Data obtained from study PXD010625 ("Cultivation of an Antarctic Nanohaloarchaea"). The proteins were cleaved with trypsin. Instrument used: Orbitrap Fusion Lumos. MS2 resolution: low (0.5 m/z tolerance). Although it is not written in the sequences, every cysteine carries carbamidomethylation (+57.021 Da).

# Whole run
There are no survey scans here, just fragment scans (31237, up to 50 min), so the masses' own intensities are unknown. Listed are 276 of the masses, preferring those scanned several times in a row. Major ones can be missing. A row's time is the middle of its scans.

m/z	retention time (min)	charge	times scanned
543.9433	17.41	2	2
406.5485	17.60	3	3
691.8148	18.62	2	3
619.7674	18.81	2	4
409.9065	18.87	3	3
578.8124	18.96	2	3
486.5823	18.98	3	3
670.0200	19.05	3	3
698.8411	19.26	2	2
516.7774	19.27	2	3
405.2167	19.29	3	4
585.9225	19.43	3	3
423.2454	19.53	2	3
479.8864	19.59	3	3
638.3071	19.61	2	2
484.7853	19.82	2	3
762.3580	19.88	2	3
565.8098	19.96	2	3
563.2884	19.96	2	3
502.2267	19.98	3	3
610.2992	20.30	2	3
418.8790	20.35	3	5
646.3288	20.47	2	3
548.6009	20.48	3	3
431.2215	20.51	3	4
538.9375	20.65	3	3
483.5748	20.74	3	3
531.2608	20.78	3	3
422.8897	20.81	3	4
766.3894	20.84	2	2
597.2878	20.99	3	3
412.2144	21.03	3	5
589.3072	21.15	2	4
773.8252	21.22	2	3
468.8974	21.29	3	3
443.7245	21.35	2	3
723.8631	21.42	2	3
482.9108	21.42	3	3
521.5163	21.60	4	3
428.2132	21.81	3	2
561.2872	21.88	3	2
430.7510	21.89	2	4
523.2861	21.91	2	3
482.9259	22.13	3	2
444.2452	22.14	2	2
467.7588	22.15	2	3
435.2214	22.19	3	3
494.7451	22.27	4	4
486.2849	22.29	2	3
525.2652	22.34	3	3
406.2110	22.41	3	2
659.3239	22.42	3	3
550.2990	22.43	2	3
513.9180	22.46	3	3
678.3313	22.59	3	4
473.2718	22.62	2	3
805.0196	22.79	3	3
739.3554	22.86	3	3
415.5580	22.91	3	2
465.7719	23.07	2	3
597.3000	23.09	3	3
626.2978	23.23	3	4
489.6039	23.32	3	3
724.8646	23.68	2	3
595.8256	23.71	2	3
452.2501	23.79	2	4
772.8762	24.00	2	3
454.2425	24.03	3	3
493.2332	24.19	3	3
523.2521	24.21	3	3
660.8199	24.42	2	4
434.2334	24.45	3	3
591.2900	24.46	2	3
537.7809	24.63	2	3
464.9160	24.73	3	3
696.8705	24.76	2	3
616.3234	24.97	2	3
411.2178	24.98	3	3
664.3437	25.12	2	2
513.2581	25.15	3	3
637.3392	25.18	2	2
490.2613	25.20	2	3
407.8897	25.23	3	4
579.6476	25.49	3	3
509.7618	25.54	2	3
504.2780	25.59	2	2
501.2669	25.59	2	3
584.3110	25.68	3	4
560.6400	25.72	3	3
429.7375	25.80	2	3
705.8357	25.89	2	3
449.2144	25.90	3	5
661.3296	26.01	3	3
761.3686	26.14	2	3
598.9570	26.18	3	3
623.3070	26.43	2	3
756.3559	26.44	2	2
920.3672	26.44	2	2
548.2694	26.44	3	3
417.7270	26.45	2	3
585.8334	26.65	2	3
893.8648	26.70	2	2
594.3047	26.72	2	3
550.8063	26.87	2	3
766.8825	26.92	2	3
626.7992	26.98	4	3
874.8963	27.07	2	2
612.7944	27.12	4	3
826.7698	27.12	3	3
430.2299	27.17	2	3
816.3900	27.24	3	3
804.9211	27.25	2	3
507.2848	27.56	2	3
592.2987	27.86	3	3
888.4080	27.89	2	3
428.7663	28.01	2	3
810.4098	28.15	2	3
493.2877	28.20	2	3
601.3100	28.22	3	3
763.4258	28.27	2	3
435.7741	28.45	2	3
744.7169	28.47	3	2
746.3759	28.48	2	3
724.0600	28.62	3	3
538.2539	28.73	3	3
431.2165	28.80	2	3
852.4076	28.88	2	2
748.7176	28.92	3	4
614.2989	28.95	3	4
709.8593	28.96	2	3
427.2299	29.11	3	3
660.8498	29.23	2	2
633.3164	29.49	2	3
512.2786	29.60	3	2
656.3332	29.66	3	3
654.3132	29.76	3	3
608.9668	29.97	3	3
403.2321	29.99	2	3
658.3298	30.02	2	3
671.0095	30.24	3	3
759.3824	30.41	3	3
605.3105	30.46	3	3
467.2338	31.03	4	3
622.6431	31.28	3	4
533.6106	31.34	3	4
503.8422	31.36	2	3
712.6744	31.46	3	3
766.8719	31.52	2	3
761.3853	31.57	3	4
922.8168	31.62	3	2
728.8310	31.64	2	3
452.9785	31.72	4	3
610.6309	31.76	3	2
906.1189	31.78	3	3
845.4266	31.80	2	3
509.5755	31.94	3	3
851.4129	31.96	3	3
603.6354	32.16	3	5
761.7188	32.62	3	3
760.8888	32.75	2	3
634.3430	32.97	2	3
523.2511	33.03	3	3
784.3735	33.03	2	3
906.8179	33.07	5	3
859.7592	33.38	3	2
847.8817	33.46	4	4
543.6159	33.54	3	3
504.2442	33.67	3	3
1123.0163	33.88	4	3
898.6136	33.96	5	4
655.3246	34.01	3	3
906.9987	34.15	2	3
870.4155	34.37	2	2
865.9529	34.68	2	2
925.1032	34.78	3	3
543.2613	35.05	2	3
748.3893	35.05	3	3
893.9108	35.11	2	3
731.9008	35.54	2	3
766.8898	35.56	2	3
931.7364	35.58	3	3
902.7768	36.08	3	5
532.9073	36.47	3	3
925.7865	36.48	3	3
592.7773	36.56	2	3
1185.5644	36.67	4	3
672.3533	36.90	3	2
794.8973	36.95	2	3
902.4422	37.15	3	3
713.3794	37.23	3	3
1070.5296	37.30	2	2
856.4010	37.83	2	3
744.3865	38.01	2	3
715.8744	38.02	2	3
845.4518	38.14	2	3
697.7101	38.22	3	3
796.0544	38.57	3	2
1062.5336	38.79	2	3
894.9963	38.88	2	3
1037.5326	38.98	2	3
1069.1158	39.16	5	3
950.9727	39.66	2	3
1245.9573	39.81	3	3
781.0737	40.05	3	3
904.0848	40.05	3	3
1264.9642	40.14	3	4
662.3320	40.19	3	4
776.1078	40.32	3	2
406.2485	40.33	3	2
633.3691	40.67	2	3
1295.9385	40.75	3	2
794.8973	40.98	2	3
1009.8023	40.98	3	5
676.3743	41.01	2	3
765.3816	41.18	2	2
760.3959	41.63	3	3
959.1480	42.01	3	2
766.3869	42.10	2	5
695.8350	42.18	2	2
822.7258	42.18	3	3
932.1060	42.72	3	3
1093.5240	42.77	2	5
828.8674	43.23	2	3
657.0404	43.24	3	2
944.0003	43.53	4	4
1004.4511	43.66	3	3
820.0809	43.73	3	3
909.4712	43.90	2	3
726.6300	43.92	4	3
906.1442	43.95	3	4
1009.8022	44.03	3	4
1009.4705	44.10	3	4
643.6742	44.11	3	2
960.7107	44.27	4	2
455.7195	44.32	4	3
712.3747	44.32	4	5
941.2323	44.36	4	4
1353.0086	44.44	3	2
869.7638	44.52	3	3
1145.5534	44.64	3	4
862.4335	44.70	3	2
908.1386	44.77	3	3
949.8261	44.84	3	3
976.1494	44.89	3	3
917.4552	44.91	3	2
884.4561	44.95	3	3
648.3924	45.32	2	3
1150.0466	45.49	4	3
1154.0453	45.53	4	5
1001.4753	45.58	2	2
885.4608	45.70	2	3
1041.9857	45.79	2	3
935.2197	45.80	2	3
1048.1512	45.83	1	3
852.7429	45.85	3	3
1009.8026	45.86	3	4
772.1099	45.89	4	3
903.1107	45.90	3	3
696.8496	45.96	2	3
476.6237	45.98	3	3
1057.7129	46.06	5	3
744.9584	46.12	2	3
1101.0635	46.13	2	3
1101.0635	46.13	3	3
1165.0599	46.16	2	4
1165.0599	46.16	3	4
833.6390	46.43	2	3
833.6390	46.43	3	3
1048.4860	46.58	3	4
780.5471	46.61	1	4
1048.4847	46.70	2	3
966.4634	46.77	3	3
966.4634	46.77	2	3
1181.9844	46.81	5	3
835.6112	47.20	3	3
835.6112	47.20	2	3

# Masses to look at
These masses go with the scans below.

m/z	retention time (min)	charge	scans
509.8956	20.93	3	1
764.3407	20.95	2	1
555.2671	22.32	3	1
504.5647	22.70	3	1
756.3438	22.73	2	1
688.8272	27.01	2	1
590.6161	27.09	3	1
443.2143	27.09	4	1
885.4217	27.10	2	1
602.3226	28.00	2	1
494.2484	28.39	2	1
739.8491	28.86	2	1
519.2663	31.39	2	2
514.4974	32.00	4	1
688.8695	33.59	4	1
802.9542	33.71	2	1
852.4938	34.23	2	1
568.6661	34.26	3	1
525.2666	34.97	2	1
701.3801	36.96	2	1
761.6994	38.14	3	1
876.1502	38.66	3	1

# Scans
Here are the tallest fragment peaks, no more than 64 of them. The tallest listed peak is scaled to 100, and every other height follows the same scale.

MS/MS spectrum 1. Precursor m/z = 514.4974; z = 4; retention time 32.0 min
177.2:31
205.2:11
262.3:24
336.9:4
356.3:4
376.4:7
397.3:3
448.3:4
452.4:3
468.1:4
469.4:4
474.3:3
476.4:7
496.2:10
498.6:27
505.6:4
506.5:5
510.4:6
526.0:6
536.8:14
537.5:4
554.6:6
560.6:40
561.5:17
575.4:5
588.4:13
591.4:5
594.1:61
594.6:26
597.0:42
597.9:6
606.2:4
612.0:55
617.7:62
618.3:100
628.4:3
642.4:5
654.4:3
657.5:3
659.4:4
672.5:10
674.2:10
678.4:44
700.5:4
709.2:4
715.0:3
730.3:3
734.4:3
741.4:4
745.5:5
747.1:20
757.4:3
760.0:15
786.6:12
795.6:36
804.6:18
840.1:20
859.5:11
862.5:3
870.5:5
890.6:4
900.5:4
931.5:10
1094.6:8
Possible peptides:
* GFATADHYAAVAEAFRDSR: confident
Identified fragments: a(2)+ 177.2 | b(2)+ 205.2 | y(2)+ 262.3 | b(5)+ 448.3 | y(8)++ 476.4 | y(13)+++ 498.6 | y(9)++ 526.0 | y(14)+++ 536.8 | y(15)+++ or b(16)+++ 560.6 | y(16)+++ 594.1 | y(11)++ 597.0 | y(17)+++ 617.7 | y(12)++ 678.4 | b(7)+ 700.5 | y(6)-NH3+ 734.4 | y(13)++ 747.1 | y(14)-H2O++ 795.6 | y(14)++ 804.6 | y(15)++ or b(16)++ 840.1 | y(7)-H2O+ 862.5 | y(16)++ 890.6

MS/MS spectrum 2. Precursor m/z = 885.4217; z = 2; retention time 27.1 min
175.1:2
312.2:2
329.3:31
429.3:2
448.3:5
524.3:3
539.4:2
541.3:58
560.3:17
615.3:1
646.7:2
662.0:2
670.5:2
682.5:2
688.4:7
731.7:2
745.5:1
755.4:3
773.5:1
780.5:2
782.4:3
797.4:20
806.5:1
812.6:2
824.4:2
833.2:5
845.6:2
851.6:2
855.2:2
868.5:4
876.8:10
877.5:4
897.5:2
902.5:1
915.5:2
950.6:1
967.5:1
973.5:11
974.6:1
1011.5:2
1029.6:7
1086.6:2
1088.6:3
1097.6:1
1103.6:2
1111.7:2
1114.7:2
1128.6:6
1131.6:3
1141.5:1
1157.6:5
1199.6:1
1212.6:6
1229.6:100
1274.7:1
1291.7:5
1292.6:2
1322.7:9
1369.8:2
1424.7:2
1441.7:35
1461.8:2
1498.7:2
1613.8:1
Possible peptides:
* SGFRPHDAVFDPDGPR: confident
Identified fragments: y(3)+ 329.3 | b(4)+ 448.3 | y(5)-NH3+ 524.3 | y(5)+ 541.3 | b(6)+ 682.5 | b(7)+ 797.4 | y(15)-H2O++ 833.2 | b(8)-NH3+ 851.6 | b(8)+ 868.5 | precursor-H2O++ 876.8 | b(9)+ 967.5 | y(9)+ 973.5 | y(9)+ isotope 974.6 | a(10)+ 1086.6 | y(10)+ 1088.6 | b(10)+ 1114.7 | b(11)-NH3+ 1212.6 | b(11)+ 1229.6 | y(12)+ 1322.7 | b(13)+ 1441.7 | b(14)+ 1498.7

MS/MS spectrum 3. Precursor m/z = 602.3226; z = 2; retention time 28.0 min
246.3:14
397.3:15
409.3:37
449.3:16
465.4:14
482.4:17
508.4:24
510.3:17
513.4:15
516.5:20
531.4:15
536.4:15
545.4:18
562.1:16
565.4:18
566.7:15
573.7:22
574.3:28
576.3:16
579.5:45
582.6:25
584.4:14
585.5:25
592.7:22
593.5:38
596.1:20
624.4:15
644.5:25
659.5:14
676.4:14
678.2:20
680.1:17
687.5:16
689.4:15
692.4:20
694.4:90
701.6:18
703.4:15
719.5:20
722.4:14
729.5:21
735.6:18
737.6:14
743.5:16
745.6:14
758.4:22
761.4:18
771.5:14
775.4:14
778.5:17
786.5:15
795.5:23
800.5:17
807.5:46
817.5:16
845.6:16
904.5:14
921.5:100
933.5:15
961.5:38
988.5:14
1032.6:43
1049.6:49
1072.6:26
Possible peptides:
* GPQNIDAVYVK: confident
Identified fragments: y(2)+ 246.3 | b(4)+ 397.3 | y(3)+ 409.3 | y(4)+ 508.4 | b(5)+ 510.3 | y(5)+ 579.5 | precursor-H2O++ 593.5 | y(6)+ 694.4 | b(8)+ 795.5 | y(7)+ 807.5 | y(8)+ 921.5 | y(9)-NH3+ 1032.6 | y(9)+ 1049.6

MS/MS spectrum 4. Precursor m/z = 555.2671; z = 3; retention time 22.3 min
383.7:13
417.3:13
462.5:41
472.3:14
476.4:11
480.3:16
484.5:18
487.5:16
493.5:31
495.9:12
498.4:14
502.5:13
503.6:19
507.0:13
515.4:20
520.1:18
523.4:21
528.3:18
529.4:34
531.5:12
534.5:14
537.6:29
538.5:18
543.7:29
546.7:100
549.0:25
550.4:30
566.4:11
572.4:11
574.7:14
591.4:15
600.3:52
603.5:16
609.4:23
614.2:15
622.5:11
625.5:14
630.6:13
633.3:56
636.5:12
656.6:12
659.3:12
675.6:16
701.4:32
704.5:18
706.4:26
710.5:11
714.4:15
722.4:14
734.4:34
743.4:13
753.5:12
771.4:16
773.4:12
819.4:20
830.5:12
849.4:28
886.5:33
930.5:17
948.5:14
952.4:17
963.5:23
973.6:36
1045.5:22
Possible peptides:
* RTVDGATNDTSEIER: confident
Identified fragments: y(3)+ 417.3 | b(4)+ 472.3 | y(4)-H2O+ 528.3 | b(5)+ 529.4 | a(6)+ 572.4 | b(6)+ 600.3 | y(5)+ 633.3 | b(7)+ 701.4 | y(6)+ 734.4 | y(7)+ 849.4 | b(9)+ 930.5 | y(8)+ 963.5

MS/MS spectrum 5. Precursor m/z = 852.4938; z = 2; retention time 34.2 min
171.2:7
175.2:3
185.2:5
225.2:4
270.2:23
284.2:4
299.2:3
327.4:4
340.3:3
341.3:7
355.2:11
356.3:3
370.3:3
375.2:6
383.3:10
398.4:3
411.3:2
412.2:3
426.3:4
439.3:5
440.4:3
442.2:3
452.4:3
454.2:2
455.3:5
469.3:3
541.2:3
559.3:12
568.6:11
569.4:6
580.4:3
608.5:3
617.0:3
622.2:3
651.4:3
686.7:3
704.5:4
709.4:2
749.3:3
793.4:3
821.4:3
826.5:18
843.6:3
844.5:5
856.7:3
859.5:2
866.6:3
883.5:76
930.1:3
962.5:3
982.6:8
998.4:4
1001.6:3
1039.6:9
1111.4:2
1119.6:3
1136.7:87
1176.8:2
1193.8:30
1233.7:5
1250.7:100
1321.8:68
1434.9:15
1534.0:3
Possible peptides:
* AVVIAGGPGVGPAVAIAER: confident
Identified fragments: b(2)+ 171.2 | y(1)+ 175.2 | b(3)+ 270.2 | a(4)+ 355.2 | y(3)+ 375.2 | b(4)+ 383.3 | a(5)+ 426.3 | b(5)+ 454.2 | y(5)+ 559.3 | y(12)++ or b(7)+ 568.6 | b(9)-H2O+ 704.5 | b(10)+ 821.4 | y(8)+ 826.5 | precursor-H2O++ 843.6 | y(9)+ 883.5 | y(10)+ 982.6 | y(11)+ 1039.6 | y(12)-NH3+ 1119.6 | y(12)+ 1136.7 | y(13)+ 1193.8 | y(14)-NH3+ 1233.7 | y(14)+ 1250.7 | y(15)+ 1321.8 | y(16)+ 1434.9 | y(17)+ 1534.0

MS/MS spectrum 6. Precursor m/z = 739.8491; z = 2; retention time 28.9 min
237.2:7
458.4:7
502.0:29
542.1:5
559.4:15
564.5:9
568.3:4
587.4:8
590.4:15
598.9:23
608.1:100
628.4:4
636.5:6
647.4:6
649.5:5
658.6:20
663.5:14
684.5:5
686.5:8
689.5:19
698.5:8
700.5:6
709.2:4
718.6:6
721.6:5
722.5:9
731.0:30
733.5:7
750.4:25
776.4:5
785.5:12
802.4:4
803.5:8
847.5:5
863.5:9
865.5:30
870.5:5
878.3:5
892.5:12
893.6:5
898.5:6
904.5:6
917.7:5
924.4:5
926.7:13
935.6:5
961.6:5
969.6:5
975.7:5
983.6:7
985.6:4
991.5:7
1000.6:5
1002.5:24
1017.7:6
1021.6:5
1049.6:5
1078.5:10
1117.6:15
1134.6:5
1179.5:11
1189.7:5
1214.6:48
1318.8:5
Possible peptides:
* YTPDHDYELLGR: confident
Identified fragments: a(2)+ 237.2 | y(4)+ 458.4 | y(8)++ 502.0 | y(9)++ 559.4 | y(5)+ 587.4 | y(10)-H2O++ 598.9 | y(10)++ 608.1 | y(11)++ 658.6 | precursor-H2O++ 731.0 | y(6)-NH3+ 733.5 | y(6)+ 750.4 | y(7)-H2O+ 847.5 | y(7)+ 865.5 | b(7)+ 892.5 | b(7)+ isotope 893.6 | y(8)-NH3+ 985.6 | y(8)+ 1002.5 | y(9)+ 1117.6 | b(9)+ 1134.6 | y(10)+ 1214.6

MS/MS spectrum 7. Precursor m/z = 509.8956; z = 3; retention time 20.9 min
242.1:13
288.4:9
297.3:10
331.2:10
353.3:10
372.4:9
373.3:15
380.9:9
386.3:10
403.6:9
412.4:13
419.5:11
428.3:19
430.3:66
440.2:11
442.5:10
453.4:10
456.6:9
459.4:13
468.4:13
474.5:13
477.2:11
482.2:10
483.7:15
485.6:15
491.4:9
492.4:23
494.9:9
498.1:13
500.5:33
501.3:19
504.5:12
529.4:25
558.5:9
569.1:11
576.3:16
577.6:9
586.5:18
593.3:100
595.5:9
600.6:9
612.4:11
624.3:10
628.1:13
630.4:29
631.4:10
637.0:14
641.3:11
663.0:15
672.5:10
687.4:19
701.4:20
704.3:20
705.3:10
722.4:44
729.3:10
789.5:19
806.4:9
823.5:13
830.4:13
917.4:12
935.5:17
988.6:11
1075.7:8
Possible peptides:
* ANKDM[+15.9949]ETEYGTPR: confident
Identified fragments: y(3)+ 373.3 | y(7)++ 412.4 | y(4)+ 430.3 | b(5)+ 576.3 | y(5)+ 593.3 | y(6)+ 722.4 | y(12)++ 729.3 | b(7)+ 806.4 | y(7)+ 823.5 | b(8)-H2O+ 917.4 | b(8)+ or y(8)-NH3+ 935.5

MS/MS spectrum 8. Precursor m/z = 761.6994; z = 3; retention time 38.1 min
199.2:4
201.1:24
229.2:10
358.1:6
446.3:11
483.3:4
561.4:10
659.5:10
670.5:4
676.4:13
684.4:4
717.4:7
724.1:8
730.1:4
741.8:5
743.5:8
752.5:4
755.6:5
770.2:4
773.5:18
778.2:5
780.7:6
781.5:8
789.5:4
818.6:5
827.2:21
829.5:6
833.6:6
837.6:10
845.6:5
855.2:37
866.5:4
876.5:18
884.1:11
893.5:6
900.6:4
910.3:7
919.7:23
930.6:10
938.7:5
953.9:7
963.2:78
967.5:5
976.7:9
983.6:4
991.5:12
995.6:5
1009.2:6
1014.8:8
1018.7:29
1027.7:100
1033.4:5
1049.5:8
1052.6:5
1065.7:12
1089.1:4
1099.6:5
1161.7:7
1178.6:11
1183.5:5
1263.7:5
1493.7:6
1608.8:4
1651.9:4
Possible peptides:
* DIESEYVERGLDSIDDSLAR as its M+1 isotope: confident
Identified fragments: a(2)+ 201.1 | b(2)+ 229.2 | b(3)+ 358.1 | y(4)+ 446.3 | y(5)+ 561.4 | y(12)++ 659.5 | y(6)+ 676.4 | y(13)++ 724.1 | y(14)++ 773.5 | y(7)+ 789.5 | y(15)++ 855.2 | y(8)+ 876.5 | y(16)++ 919.7 | y(17)++ 963.2 | y(9)+ 991.5 | y(18)-H2O++ 1018.7 | y(18)++ 1027.7 | y(11)+ 1161.7 | b(10)+ 1178.6 | b(13)+ 1493.7

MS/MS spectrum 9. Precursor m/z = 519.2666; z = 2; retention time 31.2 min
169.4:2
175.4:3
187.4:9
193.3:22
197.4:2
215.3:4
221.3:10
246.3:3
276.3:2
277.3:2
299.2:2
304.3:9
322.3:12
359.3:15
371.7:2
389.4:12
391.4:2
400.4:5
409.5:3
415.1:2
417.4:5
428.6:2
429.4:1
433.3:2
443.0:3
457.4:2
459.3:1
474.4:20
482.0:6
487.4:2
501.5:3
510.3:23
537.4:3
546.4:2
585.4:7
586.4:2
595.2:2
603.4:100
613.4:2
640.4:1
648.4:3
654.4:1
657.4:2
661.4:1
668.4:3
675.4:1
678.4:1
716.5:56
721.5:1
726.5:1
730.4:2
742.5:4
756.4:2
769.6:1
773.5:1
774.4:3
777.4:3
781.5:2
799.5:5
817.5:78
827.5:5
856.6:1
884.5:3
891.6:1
Possible peptides:
* GYTIEDLAR: confident
Identified fragments: a(2)+ 193.3 | b(2)+ 221.3 | y(2)+ 246.3 | b(3)-H2O+ 304.3 | b(3)+ 322.3 | y(3)+ 359.3 | y(7)++ 409.5 | b(4)-H2O+ 417.4 | y(4)+ 474.4 | precursor-H2O++ 510.3 | y(5)-H2O+ 585.4 | y(5)+ 603.4 | y(6)+ 716.5 | b(7)-H2O+ 774.4 | y(7)-H2O+ 799.5 | y(7)+ 817.5

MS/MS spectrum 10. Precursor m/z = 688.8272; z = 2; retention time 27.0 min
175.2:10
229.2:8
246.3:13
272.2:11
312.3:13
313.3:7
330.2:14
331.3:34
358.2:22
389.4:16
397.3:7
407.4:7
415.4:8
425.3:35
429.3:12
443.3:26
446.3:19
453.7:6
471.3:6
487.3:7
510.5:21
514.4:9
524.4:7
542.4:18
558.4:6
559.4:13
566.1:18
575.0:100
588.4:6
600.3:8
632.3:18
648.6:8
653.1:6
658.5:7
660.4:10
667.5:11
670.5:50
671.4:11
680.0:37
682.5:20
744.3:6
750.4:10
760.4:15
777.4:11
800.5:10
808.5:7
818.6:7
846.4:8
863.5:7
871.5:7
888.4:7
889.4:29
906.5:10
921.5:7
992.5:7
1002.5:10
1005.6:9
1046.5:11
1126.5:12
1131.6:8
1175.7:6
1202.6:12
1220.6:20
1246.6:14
Possible peptides:
* IDEIEAEMDRR: confident
Identified fragments: y(1)+ 175.2 | b(2)+ 229.2 | a(3)+ 330.2 | y(2)+ 331.3 | b(3)+ 358.2 | y(6)++ 389.4 | y(3)-NH3+ 429.3 | a(4)+ 443.3 | y(3)+ 446.3 | b(4)+ 471.3 | y(8)++ 510.5 | y(4)-H2O+ 559.4 | y(9)++ 575.0 | b(5)+ 600.3 | y(10)++ 632.3 | precursor-H2O++ 680.0 | y(6)-NH3+ 760.4 | y(6)+ 777.4 | b(7)+ 800.5 | y(7)-H2O+ 888.4 | y(7)-NH3+ 889.4 | y(7)+ 906.5 | y(8)-NH3+ 1002.5 | b(9)+ 1046.5 | y(9)-NH3+ 1131.6 | b(10)+ 1202.6 | y(10)-NH3+ 1246.6

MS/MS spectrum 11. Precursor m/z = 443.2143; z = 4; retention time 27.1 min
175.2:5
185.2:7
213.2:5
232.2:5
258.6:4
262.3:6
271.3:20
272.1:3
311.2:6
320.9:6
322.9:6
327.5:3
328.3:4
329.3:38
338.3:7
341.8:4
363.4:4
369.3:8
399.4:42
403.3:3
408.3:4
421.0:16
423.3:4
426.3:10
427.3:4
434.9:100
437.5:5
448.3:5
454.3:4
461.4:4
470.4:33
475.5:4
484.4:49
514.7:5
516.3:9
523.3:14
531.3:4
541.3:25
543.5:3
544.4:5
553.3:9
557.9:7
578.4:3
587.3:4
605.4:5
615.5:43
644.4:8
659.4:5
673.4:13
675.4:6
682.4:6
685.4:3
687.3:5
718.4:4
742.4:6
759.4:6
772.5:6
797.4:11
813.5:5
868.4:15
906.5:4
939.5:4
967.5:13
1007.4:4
Same neutral mass as scan 2, in a different charge state and at about the same time. The peaks in common include that scan's b(4)+, b(6)+, b(7)+, b(8)+, b(9)+, y(3)+ and y(5)+.
Possible peptides:
* SGFRPHDAVFDPDGPR: confident
Identified fragments: y(1)+ 175.2 | y(5)++ 271.3 | y(3)-H2O+ 311.2 | y(3)+ 329.3 | b(7)++ 399.4 | b(8)++ 434.9 | b(4)+ 448.3 | b(9)++ 484.4 | y(5)-H2O+ 523.3 | y(5)+ 541.3 | b(10)++ 557.9 | b(11)++ 615.5 | b(6)+ 682.4 | b(7)+ 797.4 | y(14)++ 813.5 | b(8)+ 868.4 | b(9)+ 967.5

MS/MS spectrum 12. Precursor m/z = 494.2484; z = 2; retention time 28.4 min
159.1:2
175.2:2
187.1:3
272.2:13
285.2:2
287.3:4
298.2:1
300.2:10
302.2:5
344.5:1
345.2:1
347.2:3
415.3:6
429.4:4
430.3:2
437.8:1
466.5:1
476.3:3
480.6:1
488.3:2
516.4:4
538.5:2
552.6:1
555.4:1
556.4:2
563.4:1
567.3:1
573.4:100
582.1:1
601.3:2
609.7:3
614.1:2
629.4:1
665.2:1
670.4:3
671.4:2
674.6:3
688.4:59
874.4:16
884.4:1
Possible peptides:
* LWDPETAR: confident
Identified fragments: y(1)+ 175.2 | a(2)+ 272.2 | y(5)++ 287.3 | b(2)+ 300.2 | y(3)+ 347.2 | b(3)+ 415.3 | y(4)+ 476.3 | y(5)-NH3+ 556.4 | y(5)+ 573.4 | y(6)-H2O+ 670.4 | y(6)+ 688.4 | y(7)+ 874.4

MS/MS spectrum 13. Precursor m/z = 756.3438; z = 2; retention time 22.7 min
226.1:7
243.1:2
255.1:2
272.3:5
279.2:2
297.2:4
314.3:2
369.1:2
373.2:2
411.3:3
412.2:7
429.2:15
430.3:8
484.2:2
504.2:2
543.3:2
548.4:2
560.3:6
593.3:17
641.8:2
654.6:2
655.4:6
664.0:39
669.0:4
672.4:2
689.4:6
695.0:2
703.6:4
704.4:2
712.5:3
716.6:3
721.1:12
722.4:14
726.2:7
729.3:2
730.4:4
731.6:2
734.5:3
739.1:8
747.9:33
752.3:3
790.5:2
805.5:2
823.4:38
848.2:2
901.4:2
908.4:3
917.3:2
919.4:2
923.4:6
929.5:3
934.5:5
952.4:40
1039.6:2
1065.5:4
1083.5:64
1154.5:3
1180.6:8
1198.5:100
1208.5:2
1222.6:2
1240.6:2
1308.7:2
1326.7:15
Compared with scan 7, the neutral mass is about 15.99 Da lighter. The peaks in common include scan 7's y(3)+, y(4)+, y(5)+, y(6)+ and y(7)+. Shifted by that mass, divided by the ion's charge: scan 7's b(5)+ to 560.3, y(12)++ to 721.1.
Possible peptides:
* ANKDMETEYGTPR: confident
Identified fragments: y(2)-NH3+ 255.1 | y(2)+ 272.3 | b(3)-NH3+ 297.2 | b(3)+ 314.3 | y(3)+ 373.2 | b(4)-H2O+ 411.3 | b(4)+ 429.2 | y(4)+ 430.3 | b(5)-NH3+ 543.3 | b(5)+ 560.3 | y(5)+ 593.3 | y(11)++ 664.0 | b(6)-NH3+ 672.4 | b(6)+ 689.4 | y(12)++ 721.1 | y(6)+ 722.4 | y(7)-H2O+ 805.5 | y(7)+ 823.4 | b(8)-H2O+ 901.4 | b(8)+ 919.4 | y(8)-H2O+ 934.5 | y(8)+ 952.4 | y(9)+ 1083.5 | y(10)-H2O+ 1180.6 | y(10)+ 1198.5 | b(11)-H2O+ 1222.6 | b(11)+ 1240.6 | y(11)+ 1326.7

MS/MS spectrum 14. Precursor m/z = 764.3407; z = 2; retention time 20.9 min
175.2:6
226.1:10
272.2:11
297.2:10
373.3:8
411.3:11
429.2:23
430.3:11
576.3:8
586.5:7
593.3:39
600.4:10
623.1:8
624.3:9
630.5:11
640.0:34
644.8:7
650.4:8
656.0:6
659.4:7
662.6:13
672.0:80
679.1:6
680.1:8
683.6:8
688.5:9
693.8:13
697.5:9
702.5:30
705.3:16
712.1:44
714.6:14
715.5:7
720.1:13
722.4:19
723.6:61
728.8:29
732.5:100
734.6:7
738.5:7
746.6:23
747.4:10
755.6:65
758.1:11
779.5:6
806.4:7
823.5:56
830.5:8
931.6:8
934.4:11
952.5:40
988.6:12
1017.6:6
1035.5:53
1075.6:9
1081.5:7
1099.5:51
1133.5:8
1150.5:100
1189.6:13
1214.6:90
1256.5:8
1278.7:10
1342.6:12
The same neutral mass as scan 7, at another charge and at about the same time. Recurring here: scan 7's y(3)+, y(5)+, y(6)+ and y(7)+.
Possible peptides:
* ANKDM[+15.9949]ETEYGTPR: confident
Identified fragments: y(1)+ 175.2 | y(2)+ 272.2 | b(3)-NH3+ 297.2 | y(3)+ 373.3 | b(4)-H2O+ 411.3 | b(4)+ 429.2 | y(5)+ 593.3 | y(11)++ 672.0 | b(6)+ 705.3 | y(12)-H2O++ 720.1 | y(6)+ 722.4 | y(12)++ 728.8 | precursor-H2O++ 755.6 | y(7)+ 823.5 | y(8)-H2O+ 934.4 | y(8)+ 952.5 | y(9)+ 1099.5 | y(10)+ 1214.6 | b(11)+ 1256.5 | y(11)+ 1342.6

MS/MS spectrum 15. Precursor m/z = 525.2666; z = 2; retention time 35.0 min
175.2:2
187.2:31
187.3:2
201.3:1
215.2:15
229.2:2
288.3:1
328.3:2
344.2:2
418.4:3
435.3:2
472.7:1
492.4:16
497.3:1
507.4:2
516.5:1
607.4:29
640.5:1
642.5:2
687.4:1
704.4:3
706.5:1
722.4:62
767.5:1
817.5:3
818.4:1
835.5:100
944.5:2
Possible peptides:
* DVLDDGFLR: confident
Identified fragments: y(1)+ 175.2 | a(2)+ 187.2 | b(2)+ 215.2 | y(2)+ 288.3 | y(3)+ 435.3 | y(4)+ 492.4 | y(5)+ 607.4 | y(6)-H2O+ 704.4 | y(6)+ 722.4 | y(7)-H2O+ 817.5 | y(7)+ 835.5

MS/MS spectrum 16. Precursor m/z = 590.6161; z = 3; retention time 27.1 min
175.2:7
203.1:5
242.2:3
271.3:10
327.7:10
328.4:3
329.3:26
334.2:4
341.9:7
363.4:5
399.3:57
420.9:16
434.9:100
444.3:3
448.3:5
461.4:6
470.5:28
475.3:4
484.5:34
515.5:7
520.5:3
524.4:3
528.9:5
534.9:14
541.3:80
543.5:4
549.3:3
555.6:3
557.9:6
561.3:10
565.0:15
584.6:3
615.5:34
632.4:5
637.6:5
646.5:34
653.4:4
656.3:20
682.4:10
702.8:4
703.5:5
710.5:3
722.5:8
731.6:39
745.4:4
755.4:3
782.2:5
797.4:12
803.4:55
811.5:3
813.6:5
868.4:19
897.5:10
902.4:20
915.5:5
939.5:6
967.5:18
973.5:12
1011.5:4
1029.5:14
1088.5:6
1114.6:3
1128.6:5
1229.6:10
The same neutral mass as scan 11, in a different charge state and at about the same time. Recurring here: that scan's b(9)++, b(10)++, b(11)++, y(1)+, y(3)+, y(5)+, y(5)++ and y(14)++.
Possible peptides:
* SGFRPHDAVFDPDGPR: confident
Identified fragments: y(1)+ 175.2 | y(5)++ 271.3 | y(3)+ 329.3 | b(6)++ 341.9 | b(7)++ 399.3 | b(8)++ 434.9 | y(4)+ 444.3 | b(4)+ 448.3 | b(9)++ 484.5 | y(5)-NH3+ 524.4 | y(5)+ 541.3 | b(10)++ 557.9 | b(11)++ 615.5 | y(6)+ 656.3 | b(6)+ 682.4 | b(7)+ 797.4 | y(7)+ 803.4 | y(14)++ 813.6 | b(8)+ 868.4 | y(8)+ 902.4 | b(9)+ 967.5 | y(9)+ 973.5 | y(10)+ 1088.5 | b(10)+ 1114.6 | b(11)+ 1229.6

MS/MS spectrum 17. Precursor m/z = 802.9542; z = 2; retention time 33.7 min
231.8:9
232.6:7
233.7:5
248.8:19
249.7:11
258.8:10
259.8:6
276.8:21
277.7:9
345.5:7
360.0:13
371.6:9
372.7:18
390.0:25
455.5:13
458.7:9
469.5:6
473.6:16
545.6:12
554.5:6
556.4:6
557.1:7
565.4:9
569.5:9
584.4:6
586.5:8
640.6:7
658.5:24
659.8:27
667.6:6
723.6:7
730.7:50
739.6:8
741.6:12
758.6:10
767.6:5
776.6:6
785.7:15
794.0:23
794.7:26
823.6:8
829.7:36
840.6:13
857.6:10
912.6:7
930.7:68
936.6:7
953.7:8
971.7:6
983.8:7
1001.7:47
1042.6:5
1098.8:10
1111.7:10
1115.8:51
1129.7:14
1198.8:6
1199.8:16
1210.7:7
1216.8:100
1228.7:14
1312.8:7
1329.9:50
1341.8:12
Possible peptides:
* QFITNATVANSVLVK: confident
Identified fragments: y(4)+ 458.7 | y(5)+ 545.6 | b(5)-H2O+ 586.5 | b(6)-NH3+ 658.5 | y(6)+ 659.8 | y(7)+ 730.7 | b(7)-H2O+ 758.6 | b(7)+ 776.6 | precursor-H2O++ 794.0 | y(8)+ 829.7 | b(8)-H2O+ 857.6 | y(9)-H2O+ 912.6 | y(9)+ 930.7 | y(10)-H2O+ 983.8 | y(10)+ 1001.7 | b(10)-H2O+ 1042.6 | y(11)-NH3+ 1098.8 | y(11)+ 1115.8 | b(11)-H2O+ 1129.7 | y(12)-H2O+ 1198.8 | y(12)-NH3+ 1199.8 | y(12)+ 1216.8 | b(12)-H2O+ 1228.7 | y(13)-NH3+ 1312.8 | y(13)+ 1329.9 | b(13)-H2O+ 1341.8

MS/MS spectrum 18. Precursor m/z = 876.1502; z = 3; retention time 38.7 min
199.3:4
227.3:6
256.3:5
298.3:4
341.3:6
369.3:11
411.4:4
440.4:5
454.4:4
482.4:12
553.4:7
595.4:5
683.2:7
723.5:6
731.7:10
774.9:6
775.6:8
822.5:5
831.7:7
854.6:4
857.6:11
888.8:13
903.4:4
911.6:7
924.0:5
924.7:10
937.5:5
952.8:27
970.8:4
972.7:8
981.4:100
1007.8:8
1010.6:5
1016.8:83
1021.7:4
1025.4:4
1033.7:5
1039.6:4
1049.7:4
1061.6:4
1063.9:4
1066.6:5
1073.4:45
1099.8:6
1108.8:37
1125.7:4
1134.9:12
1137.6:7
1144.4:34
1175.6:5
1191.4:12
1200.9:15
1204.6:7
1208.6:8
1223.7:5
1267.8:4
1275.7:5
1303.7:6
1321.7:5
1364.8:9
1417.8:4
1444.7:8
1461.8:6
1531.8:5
Possible peptides:
* LLIAALAGGANLSPATGYDEAAAALRR: confident
Identified fragments: a(2)+ 199.3 | b(2)+ 227.3 | b(4)+ 411.4 | b(5)+ 482.4 | b(6)+ 595.4 | y(13)++ 683.2 | b(8)+ 723.5 | y(14)++ 731.7 | y(16)++ 831.7 | y(8)+ 857.6 | y(17)++ 888.8 | y(18)++ 924.0 | y(19)++ 952.8 | y(9)+ 972.7 | y(20)++ 981.4 | y(21)-H2O++ 1007.8 | y(21)++ 1016.8 | y(22)++ 1073.4 | y(23)++ 1108.8 | y(24)++ 1144.4 | y(11)-NH3+ 1175.6 | y(25)++ 1200.9 | y(12)-H2O+ 1275.7 | y(13)+ 1364.8 | b(16)-NH3+ 1417.8 | y(14)-NH3+ 1444.7 | y(14)+ 1461.8 | y(15)-NH3+ 1531.8

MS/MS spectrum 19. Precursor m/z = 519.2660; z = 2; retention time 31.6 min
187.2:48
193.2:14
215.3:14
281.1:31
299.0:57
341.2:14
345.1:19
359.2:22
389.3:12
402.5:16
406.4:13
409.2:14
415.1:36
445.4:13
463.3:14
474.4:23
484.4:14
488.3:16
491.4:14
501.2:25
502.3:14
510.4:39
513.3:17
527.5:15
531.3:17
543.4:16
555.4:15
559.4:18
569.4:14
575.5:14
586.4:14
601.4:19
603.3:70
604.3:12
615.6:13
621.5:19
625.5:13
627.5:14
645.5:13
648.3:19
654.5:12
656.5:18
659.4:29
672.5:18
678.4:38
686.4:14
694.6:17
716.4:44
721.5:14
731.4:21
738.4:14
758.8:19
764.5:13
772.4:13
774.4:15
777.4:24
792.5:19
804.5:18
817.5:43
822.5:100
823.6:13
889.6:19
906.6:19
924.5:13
Same precursor as scan 9 and at about the same time. The peaks in common include scan 9's y(3)+, y(4)+, y(5)+, y(6)+, y(7)+ and y(7)++.
Possible peptides:
* GYTIEDLAR: probable
Identified fragments: y(3)+ 359.2 | y(7)++ 409.2 | y(4)+ 474.4 | precursor-H2O++ 510.4 | y(5)+ 603.3 | y(5)+ isotope 604.3 | y(6)+ 716.4 | b(7)-H2O+ 774.4 | b(7)+ 792.5 | y(7)+ 817.5

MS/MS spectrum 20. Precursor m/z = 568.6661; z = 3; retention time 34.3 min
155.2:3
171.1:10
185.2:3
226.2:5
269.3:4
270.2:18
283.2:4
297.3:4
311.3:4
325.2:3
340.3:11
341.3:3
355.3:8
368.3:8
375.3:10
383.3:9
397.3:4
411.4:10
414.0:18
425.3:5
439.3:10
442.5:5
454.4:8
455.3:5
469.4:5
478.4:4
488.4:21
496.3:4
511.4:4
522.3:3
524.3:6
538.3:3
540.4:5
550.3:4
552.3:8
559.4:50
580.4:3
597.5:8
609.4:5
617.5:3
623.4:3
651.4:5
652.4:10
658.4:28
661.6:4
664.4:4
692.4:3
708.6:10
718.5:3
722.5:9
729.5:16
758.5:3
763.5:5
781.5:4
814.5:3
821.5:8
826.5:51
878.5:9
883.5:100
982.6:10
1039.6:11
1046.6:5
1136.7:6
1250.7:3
Same neutral mass as scan 5, at another charge and at about the same time. The peaks in common include that scan's y(3)+, y(5)+, y(8)+, y(9)+, y(10)+, y(11)+, y(12)+ and y(14)+.
Possible peptides:
* AVVIAGGPGVGPAVAIAER: confident
Identified fragments: b(2)+ 171.1 | b(3)+ 270.2 | a(4)+ 355.3 | y(3)+ 375.3 | b(4)+ 383.3 | b(10)++ 411.4 | y(8)++ 414.0 | y(9)++ 442.5 | b(5)+ 454.4 | y(4)+ 488.4 | b(6)+ 511.4 | a(7)+ 540.4 | b(7)-H2O+ 550.3 | y(5)+ 559.4 | y(13)++ 597.5 | y(15)-H2O++ 652.4 | y(6)+ 658.4 | y(15)++ 661.6 | b(9)+ 722.5 | y(7)+ 729.5 | b(10)+ 821.5 | y(8)+ 826.5 | b(11)+ 878.5 | y(9)+ 883.5 | y(10)+ 982.6 | y(11)+ 1039.6 | b(13)+ 1046.6 | y(12)+ 1136.7 | y(14)+ 1250.7

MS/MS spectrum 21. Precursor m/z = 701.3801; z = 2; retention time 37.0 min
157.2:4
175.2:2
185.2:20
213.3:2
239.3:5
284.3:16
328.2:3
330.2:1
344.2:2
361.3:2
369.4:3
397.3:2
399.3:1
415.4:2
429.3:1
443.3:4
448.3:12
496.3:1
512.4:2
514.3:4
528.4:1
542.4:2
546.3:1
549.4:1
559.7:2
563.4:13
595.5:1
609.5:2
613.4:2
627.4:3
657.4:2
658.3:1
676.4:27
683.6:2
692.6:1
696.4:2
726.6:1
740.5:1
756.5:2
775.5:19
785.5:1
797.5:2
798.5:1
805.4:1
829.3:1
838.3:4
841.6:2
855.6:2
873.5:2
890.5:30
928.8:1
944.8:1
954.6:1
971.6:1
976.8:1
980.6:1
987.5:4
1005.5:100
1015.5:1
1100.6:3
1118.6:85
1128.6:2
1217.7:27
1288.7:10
Possible peptides:
* LAVIDDVLDSSVR: confident
Identified fragments: y(1)+ 175.2 | b(2)+ 185.2 | b(3)+ 284.3 | y(3)-NH3+ 344.2 | y(3)+ 361.3 | a(4)+ 369.4 | b(4)+ 397.3 | y(4)+ 448.3 | y(5)+ 563.4 | b(6)+ 627.4 | y(6)+ 676.4 | y(7)+ 775.5 | y(8)+ 890.5 | b(9)+ 954.6 | y(9)-H2O+ 987.5 | y(9)+ 1005.5 | y(10)+ 1118.6 | y(11)+ 1217.7 | y(12)+ 1288.7

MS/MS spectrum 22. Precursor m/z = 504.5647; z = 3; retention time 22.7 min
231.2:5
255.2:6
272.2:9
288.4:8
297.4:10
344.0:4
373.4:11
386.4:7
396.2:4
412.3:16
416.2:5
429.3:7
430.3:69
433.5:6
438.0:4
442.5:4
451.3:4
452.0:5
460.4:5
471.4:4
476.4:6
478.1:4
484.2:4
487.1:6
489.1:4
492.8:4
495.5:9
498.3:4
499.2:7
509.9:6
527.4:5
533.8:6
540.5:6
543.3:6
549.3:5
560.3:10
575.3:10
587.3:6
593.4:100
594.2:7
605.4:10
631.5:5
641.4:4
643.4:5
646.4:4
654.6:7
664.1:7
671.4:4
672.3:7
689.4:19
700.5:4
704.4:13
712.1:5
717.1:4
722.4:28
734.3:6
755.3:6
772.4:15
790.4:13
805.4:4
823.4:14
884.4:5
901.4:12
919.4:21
The same neutral mass as scan 13, at another charge and at about the same time. Recurring here: that scan's b(6)+, b(8)+, y(2)+, y(3)+, y(4)+, y(5)+, y(6)+ and y(7)+.
Possible peptides:
* ANKDMETEYGTPR: confident
Identified fragments: y(2)-NH3+ 255.2 | y(2)+ 272.2 | y(5)++ 297.4 | y(3)+ 373.4 | y(7)++ or y(4)-H2O+ 412.3 | b(4)+ 429.3 | y(4)+ 430.3 | b(5)-NH3+ 543.3 | b(5)+ 560.3 | y(5)-H2O+ 575.3 | y(5)+ 593.4 | y(5)+ isotope 594.2 | b(6)-H2O+ 671.4 | b(6)+ 689.4 | y(6)-H2O+ 704.4 | y(6)+ 722.4 | b(7)-H2O+ 772.4 | b(7)+ 790.4 | y(7)+ 823.4 | b(8)-H2O+ 901.4 | b(8)+ 919.4

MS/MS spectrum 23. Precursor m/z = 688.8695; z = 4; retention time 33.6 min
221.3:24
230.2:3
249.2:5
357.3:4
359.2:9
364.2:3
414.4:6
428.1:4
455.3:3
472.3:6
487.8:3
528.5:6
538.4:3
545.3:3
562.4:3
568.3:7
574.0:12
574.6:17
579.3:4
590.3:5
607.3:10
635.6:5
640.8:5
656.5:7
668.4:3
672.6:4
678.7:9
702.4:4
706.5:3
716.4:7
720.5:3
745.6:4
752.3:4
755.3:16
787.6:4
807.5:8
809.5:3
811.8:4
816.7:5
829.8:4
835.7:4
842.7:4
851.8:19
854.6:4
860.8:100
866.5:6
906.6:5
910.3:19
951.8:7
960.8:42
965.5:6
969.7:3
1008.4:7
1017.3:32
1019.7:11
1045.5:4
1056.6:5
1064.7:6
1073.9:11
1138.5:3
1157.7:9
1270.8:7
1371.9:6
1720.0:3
Possible peptides:
* TFDNELLTVPNHTLTSDVVKNPVAK: confident
Identified fragments: a(2)+ 221.3 | b(2)+ 249.2 | b(3)+ 364.2 | y(4)+ 414.4 | y(5)+ 528.5 | y(16)+++ 574.0 | b(5)-NH3+ 590.3 | b(5)+ 607.3 | y(6)+ 656.5 | y(19)+++ 678.7 | b(6)-H2O+ 702.4 | b(6)+ 720.5 | y(14)++ 755.3 | y(16)-H2O++ 851.8 | y(8)+ 854.6 | y(16)++ 860.8 | y(17)++ 910.3 | y(18)++ 960.8 | y(9)+ 969.7 | y(19)++ 1017.3 | y(10)+ 1056.6 | y(20)-H2O++ 1064.7 | y(20)++ 1073.9 | y(11)+ 1157.7 | y(12)+ 1270.8 | y(13)+ 1371.9 | y(16)+ 1720.0

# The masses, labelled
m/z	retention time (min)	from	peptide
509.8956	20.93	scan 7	ANKDM[+15.9949]ETEYGTPR
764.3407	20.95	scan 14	ANKDM[+15.9949]ETEYGTPR
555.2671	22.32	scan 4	RTVDGATNDTSEIER
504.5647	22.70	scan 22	ANKDMETEYGTPR
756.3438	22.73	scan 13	ANKDMETEYGTPR
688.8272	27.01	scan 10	IDEIEAEMDRR
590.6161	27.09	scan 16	SGFRPHDAVFDPDGPR
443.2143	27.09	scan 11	SGFRPHDAVFDPDGPR
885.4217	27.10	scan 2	SGFRPHDAVFDPDGPR
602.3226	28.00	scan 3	GPQNIDAVYVK
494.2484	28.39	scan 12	LWDPETAR
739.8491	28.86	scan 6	YTPDHDYELLGR
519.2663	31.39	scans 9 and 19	GYTIEDLAR
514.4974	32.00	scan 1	GFATADHYAAVAEAFRDSR
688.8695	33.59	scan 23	TFDNELLTVPNHTLTSDVVKNPVAK
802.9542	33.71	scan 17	QFITNATVANSVLVK
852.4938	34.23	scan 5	AVVIAGGPGVGPAVAIAER
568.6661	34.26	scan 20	AVVIAGGPGVGPAVAIAER
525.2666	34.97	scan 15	DVLDDGFLR
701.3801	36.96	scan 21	LAVIDDVLDSSVR
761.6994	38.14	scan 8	DIESEYVERGLDSIDDSLAR as its M+1 isotope
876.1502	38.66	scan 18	LLIAALAGGANLSPATGYDEAAAALRR